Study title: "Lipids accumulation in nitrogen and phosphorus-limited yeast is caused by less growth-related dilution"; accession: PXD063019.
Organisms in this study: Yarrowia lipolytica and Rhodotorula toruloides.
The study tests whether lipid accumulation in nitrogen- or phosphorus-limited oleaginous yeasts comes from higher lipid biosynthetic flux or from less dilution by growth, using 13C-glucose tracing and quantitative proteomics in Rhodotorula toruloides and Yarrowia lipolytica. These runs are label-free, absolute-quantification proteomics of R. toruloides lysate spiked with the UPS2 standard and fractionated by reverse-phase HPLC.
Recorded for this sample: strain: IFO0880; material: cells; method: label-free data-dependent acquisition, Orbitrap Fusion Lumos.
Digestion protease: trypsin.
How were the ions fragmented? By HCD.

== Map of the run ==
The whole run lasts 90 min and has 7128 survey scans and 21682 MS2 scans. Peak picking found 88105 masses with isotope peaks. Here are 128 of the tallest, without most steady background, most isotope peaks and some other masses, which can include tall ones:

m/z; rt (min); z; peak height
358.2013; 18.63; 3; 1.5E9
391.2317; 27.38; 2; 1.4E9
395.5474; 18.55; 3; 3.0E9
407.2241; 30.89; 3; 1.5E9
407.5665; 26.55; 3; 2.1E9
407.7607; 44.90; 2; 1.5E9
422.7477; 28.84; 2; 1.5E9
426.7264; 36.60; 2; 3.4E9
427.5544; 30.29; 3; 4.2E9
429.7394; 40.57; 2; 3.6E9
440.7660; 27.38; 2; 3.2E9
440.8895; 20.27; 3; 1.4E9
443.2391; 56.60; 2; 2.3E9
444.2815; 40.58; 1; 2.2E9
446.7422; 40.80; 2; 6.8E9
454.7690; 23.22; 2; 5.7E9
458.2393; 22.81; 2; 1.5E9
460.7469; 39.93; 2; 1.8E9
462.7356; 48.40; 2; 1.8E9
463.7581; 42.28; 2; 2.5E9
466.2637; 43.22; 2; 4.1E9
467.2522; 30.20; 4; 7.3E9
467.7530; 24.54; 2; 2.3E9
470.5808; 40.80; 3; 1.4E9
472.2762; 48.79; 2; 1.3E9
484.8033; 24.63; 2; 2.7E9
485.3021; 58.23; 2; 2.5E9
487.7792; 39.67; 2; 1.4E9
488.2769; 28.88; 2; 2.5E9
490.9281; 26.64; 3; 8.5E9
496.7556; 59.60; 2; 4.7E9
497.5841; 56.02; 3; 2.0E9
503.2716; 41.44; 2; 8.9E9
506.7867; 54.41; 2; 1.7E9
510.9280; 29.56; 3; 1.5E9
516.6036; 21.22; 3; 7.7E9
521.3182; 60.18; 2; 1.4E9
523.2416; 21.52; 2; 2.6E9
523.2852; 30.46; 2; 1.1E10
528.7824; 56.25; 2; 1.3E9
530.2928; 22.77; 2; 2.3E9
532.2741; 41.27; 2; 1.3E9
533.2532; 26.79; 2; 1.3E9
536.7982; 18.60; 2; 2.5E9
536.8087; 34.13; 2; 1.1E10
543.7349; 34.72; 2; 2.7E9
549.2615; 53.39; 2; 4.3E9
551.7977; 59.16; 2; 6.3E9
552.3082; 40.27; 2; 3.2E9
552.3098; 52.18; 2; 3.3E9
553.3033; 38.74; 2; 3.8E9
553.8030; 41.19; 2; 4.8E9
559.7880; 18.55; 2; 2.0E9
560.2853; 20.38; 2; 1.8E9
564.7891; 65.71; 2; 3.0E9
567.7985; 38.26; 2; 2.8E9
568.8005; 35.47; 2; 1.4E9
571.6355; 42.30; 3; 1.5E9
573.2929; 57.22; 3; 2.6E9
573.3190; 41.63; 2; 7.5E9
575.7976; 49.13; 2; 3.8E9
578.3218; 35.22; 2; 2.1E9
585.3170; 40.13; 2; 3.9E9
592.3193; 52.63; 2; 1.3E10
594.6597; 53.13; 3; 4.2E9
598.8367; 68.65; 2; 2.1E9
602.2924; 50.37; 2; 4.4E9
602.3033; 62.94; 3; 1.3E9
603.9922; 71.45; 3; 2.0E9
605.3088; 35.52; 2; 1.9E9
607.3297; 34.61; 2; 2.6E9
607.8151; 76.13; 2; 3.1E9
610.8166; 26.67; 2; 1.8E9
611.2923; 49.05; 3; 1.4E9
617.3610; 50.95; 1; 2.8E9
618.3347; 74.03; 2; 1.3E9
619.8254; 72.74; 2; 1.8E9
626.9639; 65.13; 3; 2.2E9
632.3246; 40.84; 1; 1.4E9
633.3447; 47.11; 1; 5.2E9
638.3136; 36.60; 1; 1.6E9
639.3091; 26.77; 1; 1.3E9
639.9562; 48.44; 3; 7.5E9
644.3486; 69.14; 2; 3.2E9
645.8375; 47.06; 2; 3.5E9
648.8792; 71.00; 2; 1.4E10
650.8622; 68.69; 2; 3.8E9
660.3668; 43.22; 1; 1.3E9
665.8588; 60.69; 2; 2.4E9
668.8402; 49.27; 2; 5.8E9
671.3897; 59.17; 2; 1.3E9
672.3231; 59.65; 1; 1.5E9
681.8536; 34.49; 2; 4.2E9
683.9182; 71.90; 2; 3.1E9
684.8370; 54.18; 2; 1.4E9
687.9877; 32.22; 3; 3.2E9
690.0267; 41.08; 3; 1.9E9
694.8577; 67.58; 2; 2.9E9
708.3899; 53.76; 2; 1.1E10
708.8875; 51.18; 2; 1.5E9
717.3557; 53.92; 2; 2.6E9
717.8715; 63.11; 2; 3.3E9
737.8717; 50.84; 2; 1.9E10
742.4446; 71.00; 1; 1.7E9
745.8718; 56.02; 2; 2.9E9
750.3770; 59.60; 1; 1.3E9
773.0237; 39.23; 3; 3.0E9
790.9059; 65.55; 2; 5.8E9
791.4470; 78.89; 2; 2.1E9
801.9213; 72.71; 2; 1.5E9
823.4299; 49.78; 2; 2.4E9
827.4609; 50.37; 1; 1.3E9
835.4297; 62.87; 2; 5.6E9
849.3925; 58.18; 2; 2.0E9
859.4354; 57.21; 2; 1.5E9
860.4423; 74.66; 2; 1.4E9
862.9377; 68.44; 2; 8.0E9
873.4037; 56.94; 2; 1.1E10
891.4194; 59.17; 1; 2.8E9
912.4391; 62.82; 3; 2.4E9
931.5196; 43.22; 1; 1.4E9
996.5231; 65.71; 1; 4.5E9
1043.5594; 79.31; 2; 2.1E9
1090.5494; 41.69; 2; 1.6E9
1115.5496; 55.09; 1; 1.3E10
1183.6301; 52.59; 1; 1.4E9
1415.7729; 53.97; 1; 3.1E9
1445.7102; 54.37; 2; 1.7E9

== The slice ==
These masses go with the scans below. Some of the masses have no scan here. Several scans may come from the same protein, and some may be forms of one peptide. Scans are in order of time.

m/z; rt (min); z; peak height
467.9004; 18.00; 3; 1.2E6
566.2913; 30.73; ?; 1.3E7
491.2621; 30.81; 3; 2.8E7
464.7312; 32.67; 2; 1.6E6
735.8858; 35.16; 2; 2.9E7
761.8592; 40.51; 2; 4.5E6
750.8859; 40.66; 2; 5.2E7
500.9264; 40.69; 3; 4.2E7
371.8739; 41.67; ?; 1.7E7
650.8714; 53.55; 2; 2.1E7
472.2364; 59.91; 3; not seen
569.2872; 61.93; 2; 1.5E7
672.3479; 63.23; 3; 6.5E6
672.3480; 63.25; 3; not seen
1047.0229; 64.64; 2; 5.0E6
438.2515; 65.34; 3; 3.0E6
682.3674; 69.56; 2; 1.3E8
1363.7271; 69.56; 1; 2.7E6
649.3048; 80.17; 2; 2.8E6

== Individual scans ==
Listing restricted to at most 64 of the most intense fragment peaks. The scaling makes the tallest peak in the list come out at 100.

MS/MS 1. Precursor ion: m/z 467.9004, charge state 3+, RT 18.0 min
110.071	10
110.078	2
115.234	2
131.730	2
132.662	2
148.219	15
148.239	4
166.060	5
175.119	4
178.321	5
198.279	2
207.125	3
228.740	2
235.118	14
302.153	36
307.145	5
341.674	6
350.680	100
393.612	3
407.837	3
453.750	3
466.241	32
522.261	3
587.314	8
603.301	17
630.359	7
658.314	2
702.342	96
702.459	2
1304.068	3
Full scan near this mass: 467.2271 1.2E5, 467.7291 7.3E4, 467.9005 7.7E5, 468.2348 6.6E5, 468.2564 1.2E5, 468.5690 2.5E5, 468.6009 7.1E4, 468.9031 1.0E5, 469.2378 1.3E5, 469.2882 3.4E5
Peak labels: y1 +R at 175.119, y3 +YQ at 466.241, y4 +H at 603.301, y4++ at 302.153, y5++ +P at 350.680, b5 at 587.314, b6 +D at 702.342, int PH-CO at 207.125, int PH at 235.118, immonium H at 110.071
Rank 1: TRTLDDPHYQR (90%)
Source protein: Peptide transporter MTD1 (FGENESH: predicted gene_10.32, A0A0K3CI67)

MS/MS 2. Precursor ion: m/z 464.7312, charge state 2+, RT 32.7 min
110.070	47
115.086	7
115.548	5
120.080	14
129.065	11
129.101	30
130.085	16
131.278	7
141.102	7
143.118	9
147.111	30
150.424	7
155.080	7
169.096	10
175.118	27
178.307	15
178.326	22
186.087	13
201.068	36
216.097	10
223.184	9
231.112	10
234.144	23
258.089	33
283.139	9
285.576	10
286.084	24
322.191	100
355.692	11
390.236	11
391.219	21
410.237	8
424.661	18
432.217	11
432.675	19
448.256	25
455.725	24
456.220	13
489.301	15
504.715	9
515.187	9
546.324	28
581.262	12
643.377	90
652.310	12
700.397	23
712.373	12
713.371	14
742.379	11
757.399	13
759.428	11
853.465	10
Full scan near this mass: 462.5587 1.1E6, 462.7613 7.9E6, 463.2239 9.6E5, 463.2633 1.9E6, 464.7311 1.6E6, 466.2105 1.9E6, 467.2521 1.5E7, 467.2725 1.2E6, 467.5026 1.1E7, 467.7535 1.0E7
Peak labels: y1 +K at 147.111, y2 +S at 234.144, y4 +GV at 390.236, y5 +V at 489.301, y6 +G at 546.324, y7 +P at 643.377, y7++ at 322.191, y8 +G at 700.397, b2 +C[Nethylmaleimide]G at 286.084, y1-H2O at 129.101, y1-NH3 at 130.085, a1 at 201.068, a2 at 258.089, precursor-H2O++ at 455.725, precursor-NH3++ at 456.220, int GP at 155.080, int PGVGV at 410.237
Rank 1: C[Nethylmaleimide]GPGVGVSK (99%)
Source protein: BY PROTMAP: gi|472583956|gb|EMS21572.1| DNA ligase [Rhodosporidium toruloides NP11] (FGENESH: predicted gene_3.203, A0A0K3CFC3)

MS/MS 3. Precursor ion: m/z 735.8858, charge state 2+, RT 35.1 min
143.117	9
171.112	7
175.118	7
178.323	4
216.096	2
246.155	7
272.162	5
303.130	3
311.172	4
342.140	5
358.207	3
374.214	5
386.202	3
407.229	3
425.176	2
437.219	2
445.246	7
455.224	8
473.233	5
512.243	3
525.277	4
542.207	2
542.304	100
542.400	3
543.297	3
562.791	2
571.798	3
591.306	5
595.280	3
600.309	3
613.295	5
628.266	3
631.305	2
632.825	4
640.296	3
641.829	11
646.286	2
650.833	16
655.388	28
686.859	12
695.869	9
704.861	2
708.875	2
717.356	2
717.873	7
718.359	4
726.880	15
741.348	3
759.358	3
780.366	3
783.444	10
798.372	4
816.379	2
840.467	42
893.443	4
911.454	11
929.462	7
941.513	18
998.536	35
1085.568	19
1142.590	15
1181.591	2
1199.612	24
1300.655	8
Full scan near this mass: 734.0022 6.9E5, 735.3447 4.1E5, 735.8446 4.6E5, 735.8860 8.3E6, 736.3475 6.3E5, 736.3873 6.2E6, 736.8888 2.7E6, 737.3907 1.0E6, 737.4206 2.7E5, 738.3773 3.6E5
Peak labels: y1 +R at 175.118, y2 +A at 246.155, y3 +Q at 374.214, y4 +A at 445.246, y5 +P at 542.304, y6 +L at 655.388, y7 +Q at 783.444, y8 +G at 840.467, y9 +T at 941.513, y10 +G at 998.536, y11 +S at 1085.568, y12 +G at 1142.590, y12++ at 571.798, y13 +G at 1199.612, y13++ at 600.309, y14 +T at 1300.655, y14++ at 650.833, b2 +GL at 171.112, b3 +T at 272.162, b5 +GG at 386.202, b6 +S at 473.233, b8 +GT at 631.305, b10 +GQ at 816.379, b11 +L at 929.462, y5-NH3 at 525.277, y12-H2O++ at 562.791, y13-H2O at 1181.591, y13-H2O++ at 591.306, y14-H2O++ at 641.829, b4-H2O at 311.172, b6-H2O at 455.224, b7-H2O at 512.243, b8-H2O at 613.295, b10-H2O at 798.372, b11-H2O at 911.454, a2 at 143.117, a5 at 358.207, precursor-H2O++ at 726.880, int TGG at 216.096, int TGGS at 303.130
Rank 1: GLTGGSGTGQLPAQAR (99%)
Source protein: MMS19 nucleotide excision repair protein (AAT19DRAFT_9182, A0A2T0AJE4)

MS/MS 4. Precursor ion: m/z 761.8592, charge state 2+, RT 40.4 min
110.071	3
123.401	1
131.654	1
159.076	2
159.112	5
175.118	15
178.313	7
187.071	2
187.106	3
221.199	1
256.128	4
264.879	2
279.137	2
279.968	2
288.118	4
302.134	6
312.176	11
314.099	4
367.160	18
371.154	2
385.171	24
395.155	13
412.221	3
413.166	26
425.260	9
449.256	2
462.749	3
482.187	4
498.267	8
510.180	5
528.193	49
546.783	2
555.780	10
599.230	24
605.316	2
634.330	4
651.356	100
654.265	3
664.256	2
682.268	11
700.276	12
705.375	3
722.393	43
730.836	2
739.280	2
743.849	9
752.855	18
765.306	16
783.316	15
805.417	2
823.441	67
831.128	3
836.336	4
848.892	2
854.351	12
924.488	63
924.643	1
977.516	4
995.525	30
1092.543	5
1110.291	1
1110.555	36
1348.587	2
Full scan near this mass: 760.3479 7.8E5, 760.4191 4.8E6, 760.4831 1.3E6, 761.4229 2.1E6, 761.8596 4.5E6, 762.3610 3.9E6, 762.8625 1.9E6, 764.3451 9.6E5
Peak labels: y1 +R at 175.118, y2 +H at 312.176, y3 +L at 425.260, y5 +PE at 651.356, y6 +A at 722.393, y7 +T at 823.441, y7++ at 412.221, y8 +T at 924.488, y8++ at 462.749, y9 +A at 995.525, y9++ at 498.267, y10 +D at 1110.555, y10++ at 555.780, y11++ +V at 605.316, b3 +[Gln->pyro-Glu]-QDS at 314.099, b4 +V at 413.166, b5 +D at 528.193, b6 +A at 599.230, b7 +T at 700.276, y5-NH3 at 634.330, y9-H2O at 977.516, y10-H2O at 1092.543, b4-H2O at 395.155, b5-H2O at 510.180, b7-H2O at 682.268, b8-H2O at 783.316, b9-H2O at 854.351, a4 at 385.171, precursor-H2O++ at 752.855, int DA-CO at 159.076, int SV-CO at 159.112, int DA at 187.071, int SV at 187.106, int DAT at 288.118, int DSV at 302.134, immonium H at 110.071
Rank 1: [Gln->pyro-Glu]-QDSVDATTAPELHR (99%)
Source protein: Peptide transporter MTD1 (FGENESH: predicted gene_10.32, A0A0K3CI67)

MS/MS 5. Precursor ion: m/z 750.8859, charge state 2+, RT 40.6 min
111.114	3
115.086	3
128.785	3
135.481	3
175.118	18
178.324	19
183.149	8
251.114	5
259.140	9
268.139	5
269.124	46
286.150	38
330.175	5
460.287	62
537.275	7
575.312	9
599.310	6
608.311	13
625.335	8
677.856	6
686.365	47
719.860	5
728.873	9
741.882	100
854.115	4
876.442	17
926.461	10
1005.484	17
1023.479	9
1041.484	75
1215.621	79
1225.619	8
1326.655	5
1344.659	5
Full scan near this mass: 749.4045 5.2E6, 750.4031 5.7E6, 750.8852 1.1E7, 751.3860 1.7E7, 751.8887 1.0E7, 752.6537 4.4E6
Peak labels: y1 +R at 175.118, y4 +IAT at 460.287, y5 +D at 575.312, y8 +TAE at 876.442, y9 +E at 1005.484, y11 +PI at 1215.621, y11++ at 608.311, y12++ +R at 686.365, b2 +ER at 286.150, b5 +PIE at 625.335, b8 +TAE at 926.461, b9 +D at 1041.484, b11 +IA at 1225.619, b12 +T at 1326.655, y2-NH3 at 259.140, y3-NH3 at 330.175, y11-H2O++ at 599.310, y12-NH3++ at 677.856, b2-H2O at 268.139, b2-NH3 at 269.124, b9-H2O at 1023.479, precursor-H2O++ at 741.882
Rank 1: ERPIETAEDIATR (99%)
Source protein: Peptide transporter MTD1 (FGENESH: predicted gene_10.32, A0A0K3CI67)

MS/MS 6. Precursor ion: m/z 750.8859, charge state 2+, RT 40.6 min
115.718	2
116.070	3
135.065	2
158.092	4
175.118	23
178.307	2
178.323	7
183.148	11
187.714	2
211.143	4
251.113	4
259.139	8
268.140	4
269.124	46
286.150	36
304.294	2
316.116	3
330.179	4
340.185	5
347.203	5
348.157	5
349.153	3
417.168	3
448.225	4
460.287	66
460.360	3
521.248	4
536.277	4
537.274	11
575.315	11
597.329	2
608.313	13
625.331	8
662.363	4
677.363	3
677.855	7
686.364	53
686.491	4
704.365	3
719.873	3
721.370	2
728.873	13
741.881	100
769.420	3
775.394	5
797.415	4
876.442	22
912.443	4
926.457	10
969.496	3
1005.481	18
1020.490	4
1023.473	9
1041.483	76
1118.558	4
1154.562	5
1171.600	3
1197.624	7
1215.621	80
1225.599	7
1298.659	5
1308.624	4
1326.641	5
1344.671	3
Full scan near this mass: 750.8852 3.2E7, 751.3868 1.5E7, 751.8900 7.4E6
Same precursor as scan 5 and at about the same time. Recurring here: scan 5's y1, y4, y5, y8, y9, y11, y11++ and y12++.
Peak labels: y1 +R at 175.118, y3 +AT at 347.203, y4 +I at 460.287, y5 +D at 575.315, y7 +AE at 775.394, y8 +T at 876.442, y9 +E at 1005.481, y10 +I at 1118.558, y11 +P at 1215.621, y11++ at 608.313, y12++ +R at 686.364, b2 +ER at 286.150, b5 +PIE at 625.331, b7 +TA at 797.415, b8 +E at 926.457, b9 +D at 1041.483, b9++ at 521.248, b10 +I at 1154.562, b11 +A at 1225.599, b12 +T at 1326.641, y1-NH3 at 158.092, y2-NH3 at 259.139, y3-NH3 at 330.179, y12-H2O++ at 677.363, y12-NH3++ at 677.855, b2-H2O at 268.140, b2-NH3 at 269.124, b9-H2O at 1023.473, a7 at 769.420, a12 at 1298.659, precursor-H2O++ at 741.881, int PI-CO at 183.148, int PI at 211.143, int AED at 316.116, int PIE at 340.185
Rank 1: ERPIETAEDIATR (99%)
Source protein: Peptide transporter MTD1 (FGENESH: predicted gene_10.32, A0A0K3CI67)

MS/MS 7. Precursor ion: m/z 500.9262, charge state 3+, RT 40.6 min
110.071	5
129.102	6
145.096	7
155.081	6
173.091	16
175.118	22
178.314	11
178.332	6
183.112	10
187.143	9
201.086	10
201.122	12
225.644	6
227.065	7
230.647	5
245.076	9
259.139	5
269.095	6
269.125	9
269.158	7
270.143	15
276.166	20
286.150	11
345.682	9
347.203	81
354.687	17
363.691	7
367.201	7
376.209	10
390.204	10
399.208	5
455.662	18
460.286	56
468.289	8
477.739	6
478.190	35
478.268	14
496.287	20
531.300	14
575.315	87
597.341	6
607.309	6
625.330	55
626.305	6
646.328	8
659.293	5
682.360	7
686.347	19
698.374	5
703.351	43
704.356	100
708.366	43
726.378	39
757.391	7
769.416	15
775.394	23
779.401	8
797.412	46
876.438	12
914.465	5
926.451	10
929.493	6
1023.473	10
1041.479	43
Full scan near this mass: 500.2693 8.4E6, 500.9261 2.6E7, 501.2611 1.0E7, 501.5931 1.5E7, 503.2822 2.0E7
The same neutral mass as scan 5, in a different charge state and at about the same time. Recurring here: scan 5's b2, b5, b8, b9, y1, y4, y5 and y8.
Peak labels: y1 +R at 175.118, y2 +T at 276.166, y3 +A at 347.203, y4 +I at 460.286, y4++ at 230.647, y5 +D at 575.315, y6 +E at 704.356, y7 +A at 775.394, y8 +T at 876.438, b2 +ER at 286.150, b4 +PI at 496.287, b5 +E at 625.330, b6 +T at 726.378, b6++ at 363.691, b7 +A at 797.412, b7++ at 399.208, b8 +E at 926.451, b9 +D at 1041.479, y2-NH3 at 259.139, y6-H2O at 686.347, y7-H2O at 757.391, b2-NH3 at 269.125, b4-H2O at 478.268, b5-H2O at 607.309, b6-H2O at 708.366, b6-H2O++ at 354.687, b7-H2O at 779.401, b7-H2O++ at 390.204, b9-H2O at 1023.473, a4 at 468.289, a7 at 769.416, int TA-CO at 145.096, int TA-H2O at 155.081, int TA at 173.091, int AE at 201.086, int ED-H2O at 227.065, int ED at 245.076
Rank 1: ERPIETAEDIATR (99%)
Source protein: Peptide transporter MTD1 (FGENESH: predicted gene_10.32, A0A0K3CI67)

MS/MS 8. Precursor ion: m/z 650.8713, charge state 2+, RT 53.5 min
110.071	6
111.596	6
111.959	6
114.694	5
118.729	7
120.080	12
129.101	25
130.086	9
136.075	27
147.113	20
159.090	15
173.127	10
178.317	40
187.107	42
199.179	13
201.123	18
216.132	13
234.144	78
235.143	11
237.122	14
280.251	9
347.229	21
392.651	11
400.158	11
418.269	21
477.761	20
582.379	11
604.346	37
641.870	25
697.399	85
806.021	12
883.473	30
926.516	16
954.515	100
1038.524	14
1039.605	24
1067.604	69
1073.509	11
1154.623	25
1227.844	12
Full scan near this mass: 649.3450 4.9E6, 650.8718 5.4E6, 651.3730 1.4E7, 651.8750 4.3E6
Peak labels: y1 +K at 147.113, y2 +S at 234.144, y3 +L at 347.229, y4 +A at 418.269, y5 +W at 604.346, b6 at 582.379, b7 +D at 697.399, b8 +W at 883.473, b9 +A at 954.515, b9++ at 477.761, b10 +L at 1067.604, b11 +S at 1154.623, y1-H2O at 129.101, y1-NH3 at 130.086, y2-H2O at 216.132, a9 at 926.516, a10 at 1039.605, precursor-H2O++ at 641.870, int LS-CO at 173.127, int LS at 201.123, immonium W at 159.090
Rank 1: GRVVAVDWALSK (99%)
Source protein: BY PROTMAP: gi|342320658|gb|EGU12597.1| Ribosomal processing [Rhodotorula glutinis ATCC 204091] (FGENESH: predicted gene_1.172, A0A0K3CB04)

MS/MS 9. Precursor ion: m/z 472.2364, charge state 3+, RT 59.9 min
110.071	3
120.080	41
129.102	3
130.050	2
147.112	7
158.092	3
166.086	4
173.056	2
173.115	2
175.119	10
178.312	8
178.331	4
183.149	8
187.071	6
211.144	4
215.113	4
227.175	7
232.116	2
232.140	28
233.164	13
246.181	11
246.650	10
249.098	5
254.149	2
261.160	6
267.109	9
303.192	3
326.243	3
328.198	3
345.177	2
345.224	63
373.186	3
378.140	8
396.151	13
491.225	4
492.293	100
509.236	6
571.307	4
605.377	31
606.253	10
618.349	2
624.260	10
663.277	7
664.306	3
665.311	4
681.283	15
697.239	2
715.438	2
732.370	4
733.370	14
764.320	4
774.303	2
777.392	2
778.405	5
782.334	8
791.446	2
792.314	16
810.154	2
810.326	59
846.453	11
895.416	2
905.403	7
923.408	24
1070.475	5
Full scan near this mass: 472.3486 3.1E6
Peak labels: y1 +R at 175.119, y2 +G at 232.140, y3 +L at 345.224, y3++ at 173.115, y4 +F at 492.293, y4++ at 246.650, y5 +L at 605.377, y5++ at 303.192, y7 +GE at 791.446, b2 +EH at 267.109, b3 +E at 396.151, b4 +L at 509.236, b5 +D at 624.260, b6 +G at 681.283, b7 +E at 810.326, b8 +L at 923.408, b9 +F at 1070.475, y1-NH3 at 158.092, y2-NH3 at 215.113, y3-NH3 at 328.198, b2-H2O at 249.098, b3-H2O at 378.140, b4-H2O at 491.225, b5-H2O at 606.253, b6-H2O at 663.277, b7-H2O at 792.314, b8-H2O at 905.403, a7 at 782.334, a8 at 895.416, int DG at 173.056, int GE at 187.071, int LF-CO at 233.164, int LF at 261.160, immonium H at 110.071, immonium F at 120.080
Rank 1: EHELDGELFLGR (99%)
Source protein: BY PROTMAP: gi|472583956|gb|EMS21572.1| DNA ligase [Rhodosporidium toruloides NP11] (FGENESH: predicted gene_3.203, A0A0K3CFC3)

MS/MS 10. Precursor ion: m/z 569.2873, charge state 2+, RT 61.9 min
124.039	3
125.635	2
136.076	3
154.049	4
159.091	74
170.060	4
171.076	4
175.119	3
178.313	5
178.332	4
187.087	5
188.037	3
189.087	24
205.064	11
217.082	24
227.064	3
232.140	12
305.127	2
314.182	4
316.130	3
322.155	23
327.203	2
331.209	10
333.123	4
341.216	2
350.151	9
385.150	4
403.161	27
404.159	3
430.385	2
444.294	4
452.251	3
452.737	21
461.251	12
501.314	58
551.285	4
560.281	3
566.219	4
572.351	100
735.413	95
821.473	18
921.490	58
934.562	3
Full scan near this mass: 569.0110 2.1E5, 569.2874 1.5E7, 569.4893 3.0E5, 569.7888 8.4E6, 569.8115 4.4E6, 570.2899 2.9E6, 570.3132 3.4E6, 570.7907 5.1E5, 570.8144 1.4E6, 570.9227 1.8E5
Peak labels: y1 +R at 175.119, y2 +G at 232.140, y3 +V at 331.209, y4 +L at 444.294, y5 +G at 501.314, y6 +A at 572.351, y7 +Y at 735.413, y8 +W at 921.490, y8++ at 461.251, b2 +SE at 217.082, b3 +W at 403.161, b4 +Y at 566.219, y3-NH3 at 314.182, y8-NH3++ at 452.737, b3-H2O at 385.150, a2 at 189.087, precursor-H2O++ at 560.281, int EW at 316.130, int WY-CO at 322.155, int GLVG at 327.203, int AGLV at 341.216, int WY at 350.151, immonium Y at 136.076, immonium W at 159.091
Rank 1: SEWYAGLVGR (99%)
Source protein: RNA polymerase II subunit B1 CTD phosphatase RPAP2 homolog (RHTO0S_13e03290g, A0A061BAE8)

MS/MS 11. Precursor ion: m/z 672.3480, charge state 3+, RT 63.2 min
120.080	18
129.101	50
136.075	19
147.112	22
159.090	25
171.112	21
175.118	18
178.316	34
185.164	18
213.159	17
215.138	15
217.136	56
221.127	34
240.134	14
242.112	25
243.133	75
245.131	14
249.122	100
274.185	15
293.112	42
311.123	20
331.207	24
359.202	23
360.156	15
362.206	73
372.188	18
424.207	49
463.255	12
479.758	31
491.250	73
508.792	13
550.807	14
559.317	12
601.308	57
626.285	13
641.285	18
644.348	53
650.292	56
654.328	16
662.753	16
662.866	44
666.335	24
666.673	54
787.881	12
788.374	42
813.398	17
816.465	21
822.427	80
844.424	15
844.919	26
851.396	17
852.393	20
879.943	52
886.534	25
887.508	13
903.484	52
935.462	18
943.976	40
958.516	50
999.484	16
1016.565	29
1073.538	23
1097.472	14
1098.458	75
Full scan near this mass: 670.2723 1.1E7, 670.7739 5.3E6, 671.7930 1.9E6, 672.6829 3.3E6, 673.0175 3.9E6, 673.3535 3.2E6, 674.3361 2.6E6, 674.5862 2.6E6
Peak labels: y1 +R at 175.118, y2 +V at 274.185, y3 +G at 331.207, y5 +LD at 559.317, y7 +EK at 816.465, y8 +S at 903.484, y9 +I at 1016.565, y9++ at 508.792, y14++ at 822.427, y15++ +D at 879.943, y16++ +Q at 943.976, b3 +KQD at 372.188, b7 at 813.398, b8 +W at 999.484, y16-NH3++ at 935.462, b2-NH3 at 240.134, b2-H2O++ at 120.080, precursor-H2O+++ at 666.335, precursor-NH3+++ at 666.673, immonium W at 159.090
Rank 1: KQDPTGWWISEKLDGVR (99%)
Source protein: BY PROTMAP: gi|472583956|gb|EMS21572.1| DNA ligase [Rhodosporidium toruloides NP11] (FGENESH: predicted gene_3.203, A0A0K3CFC3)

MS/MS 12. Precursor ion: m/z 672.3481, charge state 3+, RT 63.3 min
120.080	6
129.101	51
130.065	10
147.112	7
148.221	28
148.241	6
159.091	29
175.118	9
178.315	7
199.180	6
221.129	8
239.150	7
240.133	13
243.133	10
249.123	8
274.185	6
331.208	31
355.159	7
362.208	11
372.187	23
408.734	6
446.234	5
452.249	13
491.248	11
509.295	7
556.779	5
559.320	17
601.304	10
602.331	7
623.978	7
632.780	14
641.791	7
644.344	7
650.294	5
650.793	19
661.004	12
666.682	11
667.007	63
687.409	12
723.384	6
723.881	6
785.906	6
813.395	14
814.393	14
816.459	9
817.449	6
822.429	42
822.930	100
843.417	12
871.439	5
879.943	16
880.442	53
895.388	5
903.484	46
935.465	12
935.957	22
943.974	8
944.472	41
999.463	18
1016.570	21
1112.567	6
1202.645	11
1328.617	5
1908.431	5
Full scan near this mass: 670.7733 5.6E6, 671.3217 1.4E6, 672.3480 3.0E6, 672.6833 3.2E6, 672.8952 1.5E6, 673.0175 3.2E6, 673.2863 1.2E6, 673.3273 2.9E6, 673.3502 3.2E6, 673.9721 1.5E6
The same precursor as scan 11 and at about the same time. Shared peaks include scan 11's y3, y5, y7, y8, y9, y14++, y15++ and y16++.
Peak labels: y1 +R at 175.118, y2 +V at 274.185, y3 +G at 331.208, y4 +D at 446.234, y5 +L at 559.320, y6 +K at 687.409, y7 +E at 816.459, y7++ at 408.734, y8 +S at 903.484, y8++ at 452.249, y9 +I at 1016.570, y10 +W at 1202.645, y12++ +GW at 723.384, y14++ +PT at 822.429, y15++ +D at 879.943, y16++ +Q at 943.974, b3 +KQD at 372.187, b7 at 813.395, b8 +W at 999.463, b9 +I at 1112.567, b9++ at 556.779, b11 +SE at 1328.617, b15++ at 871.439, y16-NH3++ at 935.465, b2-H2O at 239.150, b2-NH3 at 240.133, b2-H2O++ at 120.080, b3-NH3 at 355.159, precursor-NH3+++ at 666.682, immonium W at 159.091, y12++ 13C at 723.881, b7 13C at 814.393
Rank 1: KQDPTGWWISEKLDGVR (99%)
Source protein: BY PROTMAP: gi|472583956|gb|EMS21572.1| DNA ligase [Rhodosporidium toruloides NP11] (FGENESH: predicted gene_3.203, A0A0K3CFC3)

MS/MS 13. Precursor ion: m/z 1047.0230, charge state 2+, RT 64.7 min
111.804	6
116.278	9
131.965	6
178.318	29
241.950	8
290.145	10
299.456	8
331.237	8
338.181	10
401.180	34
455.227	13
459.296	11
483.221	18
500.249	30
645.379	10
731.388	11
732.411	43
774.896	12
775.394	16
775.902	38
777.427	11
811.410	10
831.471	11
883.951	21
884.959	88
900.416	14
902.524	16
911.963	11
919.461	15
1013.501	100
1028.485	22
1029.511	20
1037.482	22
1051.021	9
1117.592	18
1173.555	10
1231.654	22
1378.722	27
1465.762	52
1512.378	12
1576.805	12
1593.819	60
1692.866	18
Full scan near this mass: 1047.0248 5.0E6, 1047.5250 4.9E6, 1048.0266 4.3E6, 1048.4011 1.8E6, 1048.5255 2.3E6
Peak labels: y3 +LAK at 331.237, y5 +GA at 459.296, y6 +W at 645.379, y7 +S at 732.411, y8 +V at 831.471, y9 +A at 902.524, y11 +SQ at 1117.592, y12 +N at 1231.654, y13 +F at 1378.722, y14 +S at 1465.762, y15 +Q at 1593.819, y16 +V at 1692.866, b4 at 401.180, b5 +V at 500.249, y15-NH3 at 1576.805, b5-NH3 at 483.221, b11-H2O at 1173.555
Rank 1: SGQQVQSFNSQAVSWGALAK (99%)
Source protein: Peptide transporter MTD1 (FGENESH: predicted gene_10.32, A0A0K3CI67)

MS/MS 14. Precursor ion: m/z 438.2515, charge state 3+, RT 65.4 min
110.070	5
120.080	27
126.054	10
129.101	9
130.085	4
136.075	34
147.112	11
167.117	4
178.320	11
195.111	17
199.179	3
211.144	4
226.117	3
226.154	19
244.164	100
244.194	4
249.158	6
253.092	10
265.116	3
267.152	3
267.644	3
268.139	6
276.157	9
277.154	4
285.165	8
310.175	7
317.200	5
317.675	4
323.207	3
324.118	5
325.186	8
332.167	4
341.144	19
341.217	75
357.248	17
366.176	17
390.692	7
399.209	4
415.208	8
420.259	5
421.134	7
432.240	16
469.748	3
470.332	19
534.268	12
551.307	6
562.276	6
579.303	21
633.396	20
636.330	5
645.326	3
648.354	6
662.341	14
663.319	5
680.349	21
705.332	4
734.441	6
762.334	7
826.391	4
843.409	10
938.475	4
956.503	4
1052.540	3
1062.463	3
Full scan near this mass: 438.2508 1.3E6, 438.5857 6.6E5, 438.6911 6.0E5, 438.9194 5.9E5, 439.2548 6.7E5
Peak labels: y1 +K at 147.112, y2 +P at 244.164, y3 +L at 357.248, y4 +L at 470.332, y5 +Y at 633.396, y5++ at 317.200, y6 +T at 734.441, b2 +QR at 285.165, b4 +FF at 579.303, b5 +T at 680.349, b6 +Y at 843.409, b7 +L at 956.503, y1-H2O at 129.101, y1-NH3 at 130.085, y2-H2O at 226.154, b2-H2O at 267.152, b2-NH3 at 268.139, b3-NH3 at 415.208, b4-NH3 at 562.276, b5-H2O at 662.341, b5-NH3 at 663.319, b5-NH3++ at 332.167, b6-NH3 at 826.391, b7-H2O at 938.475, b7-H2O++ at 469.748, b8-NH3 at 1052.540, a4 at 551.307, int LP at 211.144, int YL-CO at 249.158, int TY at 265.116, int YL at 277.154, immonium F at 120.080, immonium Y at 136.075
Rank 1: QRFFTYLLPK (99%)
Source protein: MMS19 nucleotide excision repair protein (AAT19DRAFT_9182, A0A2T0AJE4)

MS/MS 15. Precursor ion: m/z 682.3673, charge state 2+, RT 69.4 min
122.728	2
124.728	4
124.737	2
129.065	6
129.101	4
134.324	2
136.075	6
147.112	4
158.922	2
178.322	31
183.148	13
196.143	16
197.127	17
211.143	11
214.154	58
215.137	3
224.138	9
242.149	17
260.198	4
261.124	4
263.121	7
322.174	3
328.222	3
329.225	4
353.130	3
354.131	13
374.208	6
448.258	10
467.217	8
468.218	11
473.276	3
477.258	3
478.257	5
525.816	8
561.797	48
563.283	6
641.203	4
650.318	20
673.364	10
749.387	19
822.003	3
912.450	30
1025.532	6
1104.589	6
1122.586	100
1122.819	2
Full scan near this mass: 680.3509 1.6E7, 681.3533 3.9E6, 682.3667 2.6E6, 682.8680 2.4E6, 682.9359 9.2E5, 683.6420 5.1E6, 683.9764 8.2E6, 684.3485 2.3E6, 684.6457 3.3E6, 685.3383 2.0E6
Peak labels: y1 +K at 147.112, y2 +L at 260.198, y4 +GM at 448.258, y5 +D at 563.283, y6 +S at 650.318, y7 +V at 749.387, y8 +Y at 912.450, y9 +L at 1025.532, y10 +P at 1122.586, y10++ at 561.797, b2 +QI at 242.149, y1-H2O at 129.101, y3-NH3 at 374.208, b2-H2O at 224.138, b3-NH3 at 322.174, a2 at 214.154, precursor-H2O++ at 673.364, int IP-CO at 183.148, int IP at 211.143, int PLYV at 473.276, immonium Y at 136.075
Rank 1: QIPLYVSDGMLK (99%)
Source protein: BY PROTMAP: gi|342320658|gb|EGU12597.1| Ribosomal processing [Rhodotorula glutinis ATCC 204091] (FGENESH: predicted gene_1.172, A0A0K3CB04)

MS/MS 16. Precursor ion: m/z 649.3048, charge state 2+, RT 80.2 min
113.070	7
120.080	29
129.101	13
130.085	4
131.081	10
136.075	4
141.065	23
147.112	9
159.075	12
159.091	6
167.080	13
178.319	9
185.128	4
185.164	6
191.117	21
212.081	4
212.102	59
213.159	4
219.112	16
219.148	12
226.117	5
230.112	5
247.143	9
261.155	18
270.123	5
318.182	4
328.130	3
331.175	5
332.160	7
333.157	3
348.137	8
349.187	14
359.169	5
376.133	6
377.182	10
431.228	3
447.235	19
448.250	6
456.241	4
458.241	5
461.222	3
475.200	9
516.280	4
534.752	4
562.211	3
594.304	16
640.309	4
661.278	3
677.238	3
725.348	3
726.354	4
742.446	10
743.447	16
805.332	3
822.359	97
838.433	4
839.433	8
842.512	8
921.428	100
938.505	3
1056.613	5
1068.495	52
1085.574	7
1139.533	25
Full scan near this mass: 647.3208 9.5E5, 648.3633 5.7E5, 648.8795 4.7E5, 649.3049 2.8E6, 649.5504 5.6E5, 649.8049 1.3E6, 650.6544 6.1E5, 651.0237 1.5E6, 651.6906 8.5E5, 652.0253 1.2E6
Peak labels: y1 +K at 147.112, y2 +N at 261.155, y3 +W at 447.235, y4 +F at 594.304, y5 +C[Nethylmaleimide] at 822.359, y6 +V at 921.428, y6++ at 461.222, y7 +F at 1068.495, y7++ at 534.752, y8 +A at 1139.533, b2 +GT at 159.075, b3 +A at 230.112, b4 +F at 377.182, y1-H2O at 129.101, y1-NH3 at 130.085, y5-NH3 at 805.332, b2-H2O at 141.065, b3-H2O at 212.102, b4-H2O at 359.169, b5-H2O at 458.241, a2 at 131.081, a4 at 349.187, int AF-CO at 191.117, int AF at 219.112, int FV-CO at 219.148, int FV at 247.143, int AFV at 318.182, int VC[Nethylmaleimide] at 328.130, int C[Nethylmaleimide]F-CO at 348.137, int C[Nethylmaleimide]F at 376.133, int FVC[Nethylmaleimide] at 475.200, int C[Nethylmaleimide]FW at 562.211, int VC[Nethylmaleimide]FW at 661.278, immonium F at 120.080, immonium W at 159.091
Rank 1: GTAFVC[Nethylmaleimide]FWNK (99%)
Source protein: BY PROTMAP: gi|342320658|gb|EGU12597.1| Ribosomal processing [Rhodotorula glutinis ATCC 204091] (FGENESH: predicted gene_1.172, A0A0K3CB04)

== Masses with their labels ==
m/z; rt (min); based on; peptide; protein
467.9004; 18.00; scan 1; TRTLDDPHYQR; Peptide transporter MTD1 (A0A0K3CI67)
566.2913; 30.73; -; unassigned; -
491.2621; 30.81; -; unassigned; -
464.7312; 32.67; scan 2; C[Nethylmaleimide]GPGVGVSK; BY PROTMAP: gi|472583956|gb|EMS21572.1| DNA ligase [Rhodosporidium toruloides NP11] (A0A0K3CFC3)
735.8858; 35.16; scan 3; GLTGGSGTGQLPAQAR; MMS19 nucleotide excision repair protein (A0A2T0AJE4)
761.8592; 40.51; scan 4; [Gln->pyro-Glu]-QDSVDATTAPELHR; Peptide transporter MTD1 (A0A0K3CI67)
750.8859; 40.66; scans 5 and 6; ERPIETAEDIATR; Peptide transporter MTD1 (A0A0K3CI67)
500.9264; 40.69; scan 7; ERPIETAEDIATR; Peptide transporter MTD1 (A0A0K3CI67)
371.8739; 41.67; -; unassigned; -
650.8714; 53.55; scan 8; GRVVAVDWALSK; BY PROTMAP: gi|342320658|gb|EGU12597.1| Ribosomal processing [Rhodotorula glutinis ATCC 204091] (A0A0K3CB04)
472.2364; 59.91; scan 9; EHELDGELFLGR; BY PROTMAP: gi|472583956|gb|EMS21572.1| DNA ligase [Rhodosporidium toruloides NP11] (A0A0K3CFC3)
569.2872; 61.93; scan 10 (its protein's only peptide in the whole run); SEWYAGLVGR; RNA polymerase II subunit B1 CTD phosphatase RPAP2 homolog (A0A061BAE8) (rests on one peptide)
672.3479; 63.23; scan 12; KQDPTGWWISEKLDGVR; BY PROTMAP: gi|472583956|gb|EMS21572.1| DNA ligase [Rhodosporidium toruloides NP11] (A0A0K3CFC3)
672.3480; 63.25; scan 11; KQDPTGWWISEKLDGVR; BY PROTMAP: gi|472583956|gb|EMS21572.1| DNA ligase [Rhodosporidium toruloides NP11] (A0A0K3CFC3)
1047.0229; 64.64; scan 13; SGQQVQSFNSQAVSWGALAK; Peptide transporter MTD1 (A0A0K3CI67)
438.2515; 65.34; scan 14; QRFFTYLLPK; MMS19 nucleotide excision repair protein (A0A2T0AJE4)
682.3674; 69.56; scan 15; QIPLYVSDGMLK; BY PROTMAP: gi|342320658|gb|EGU12597.1| Ribosomal processing [Rhodotorula glutinis ATCC 204091] (A0A0K3CB04)
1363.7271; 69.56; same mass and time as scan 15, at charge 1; QIPLYVSDGMLK; BY PROTMAP: gi|342320658|gb|EGU12597.1| Ribosomal processing [Rhodotorula glutinis ATCC 204091] (A0A0K3CB04)
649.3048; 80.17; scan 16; GTAFVC[Nethylmaleimide]FWNK; BY PROTMAP: gi|342320658|gb|EGU12597.1| Ribosomal processing [Rhodotorula glutinis ATCC 204091] (A0A0K3CB04)

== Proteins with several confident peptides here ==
- Scans 1, 4, 5, 6, 7 and 13: 4 peptides of Peptide transporter MTD1 (FGENESH: predicted gene_10.32, A0A0K3CI67). These scans cover residues 11-24, 69-81, 448-458 and 617-636 of its 775 residues.
- Scans 2, 9, 11 and 12: 3 peptides of BY PROTMAP: gi|472583956|gb|EMS21572.1| DNA ligase [Rhodosporidium toruloides NP11] (FGENESH: predicted gene_3.203, A0A0K3CFC3). These scans cover residues 170-178, 257-273 and 302-313 of its 545 residues.
- Scans 3 and 14: 2 peptides of MMS19 nucleotide excision repair protein (AAT19DRAFT_9182, A0A2T0AJE4). These scans cover residues 908-917 and 1004-1019 of its 1082 residues.
- Scans 8, 15 and 16: 3 peptides of BY PROTMAP: gi|342320658|gb|EGU12597.1| Ribosomal processing [Rhodotorula glutinis ATCC 204091] (FGENESH: predicted gene_1.172, A0A0K3CB04). These scans cover residues 527-538, 670-679 and 812-823 of its 1132 residues.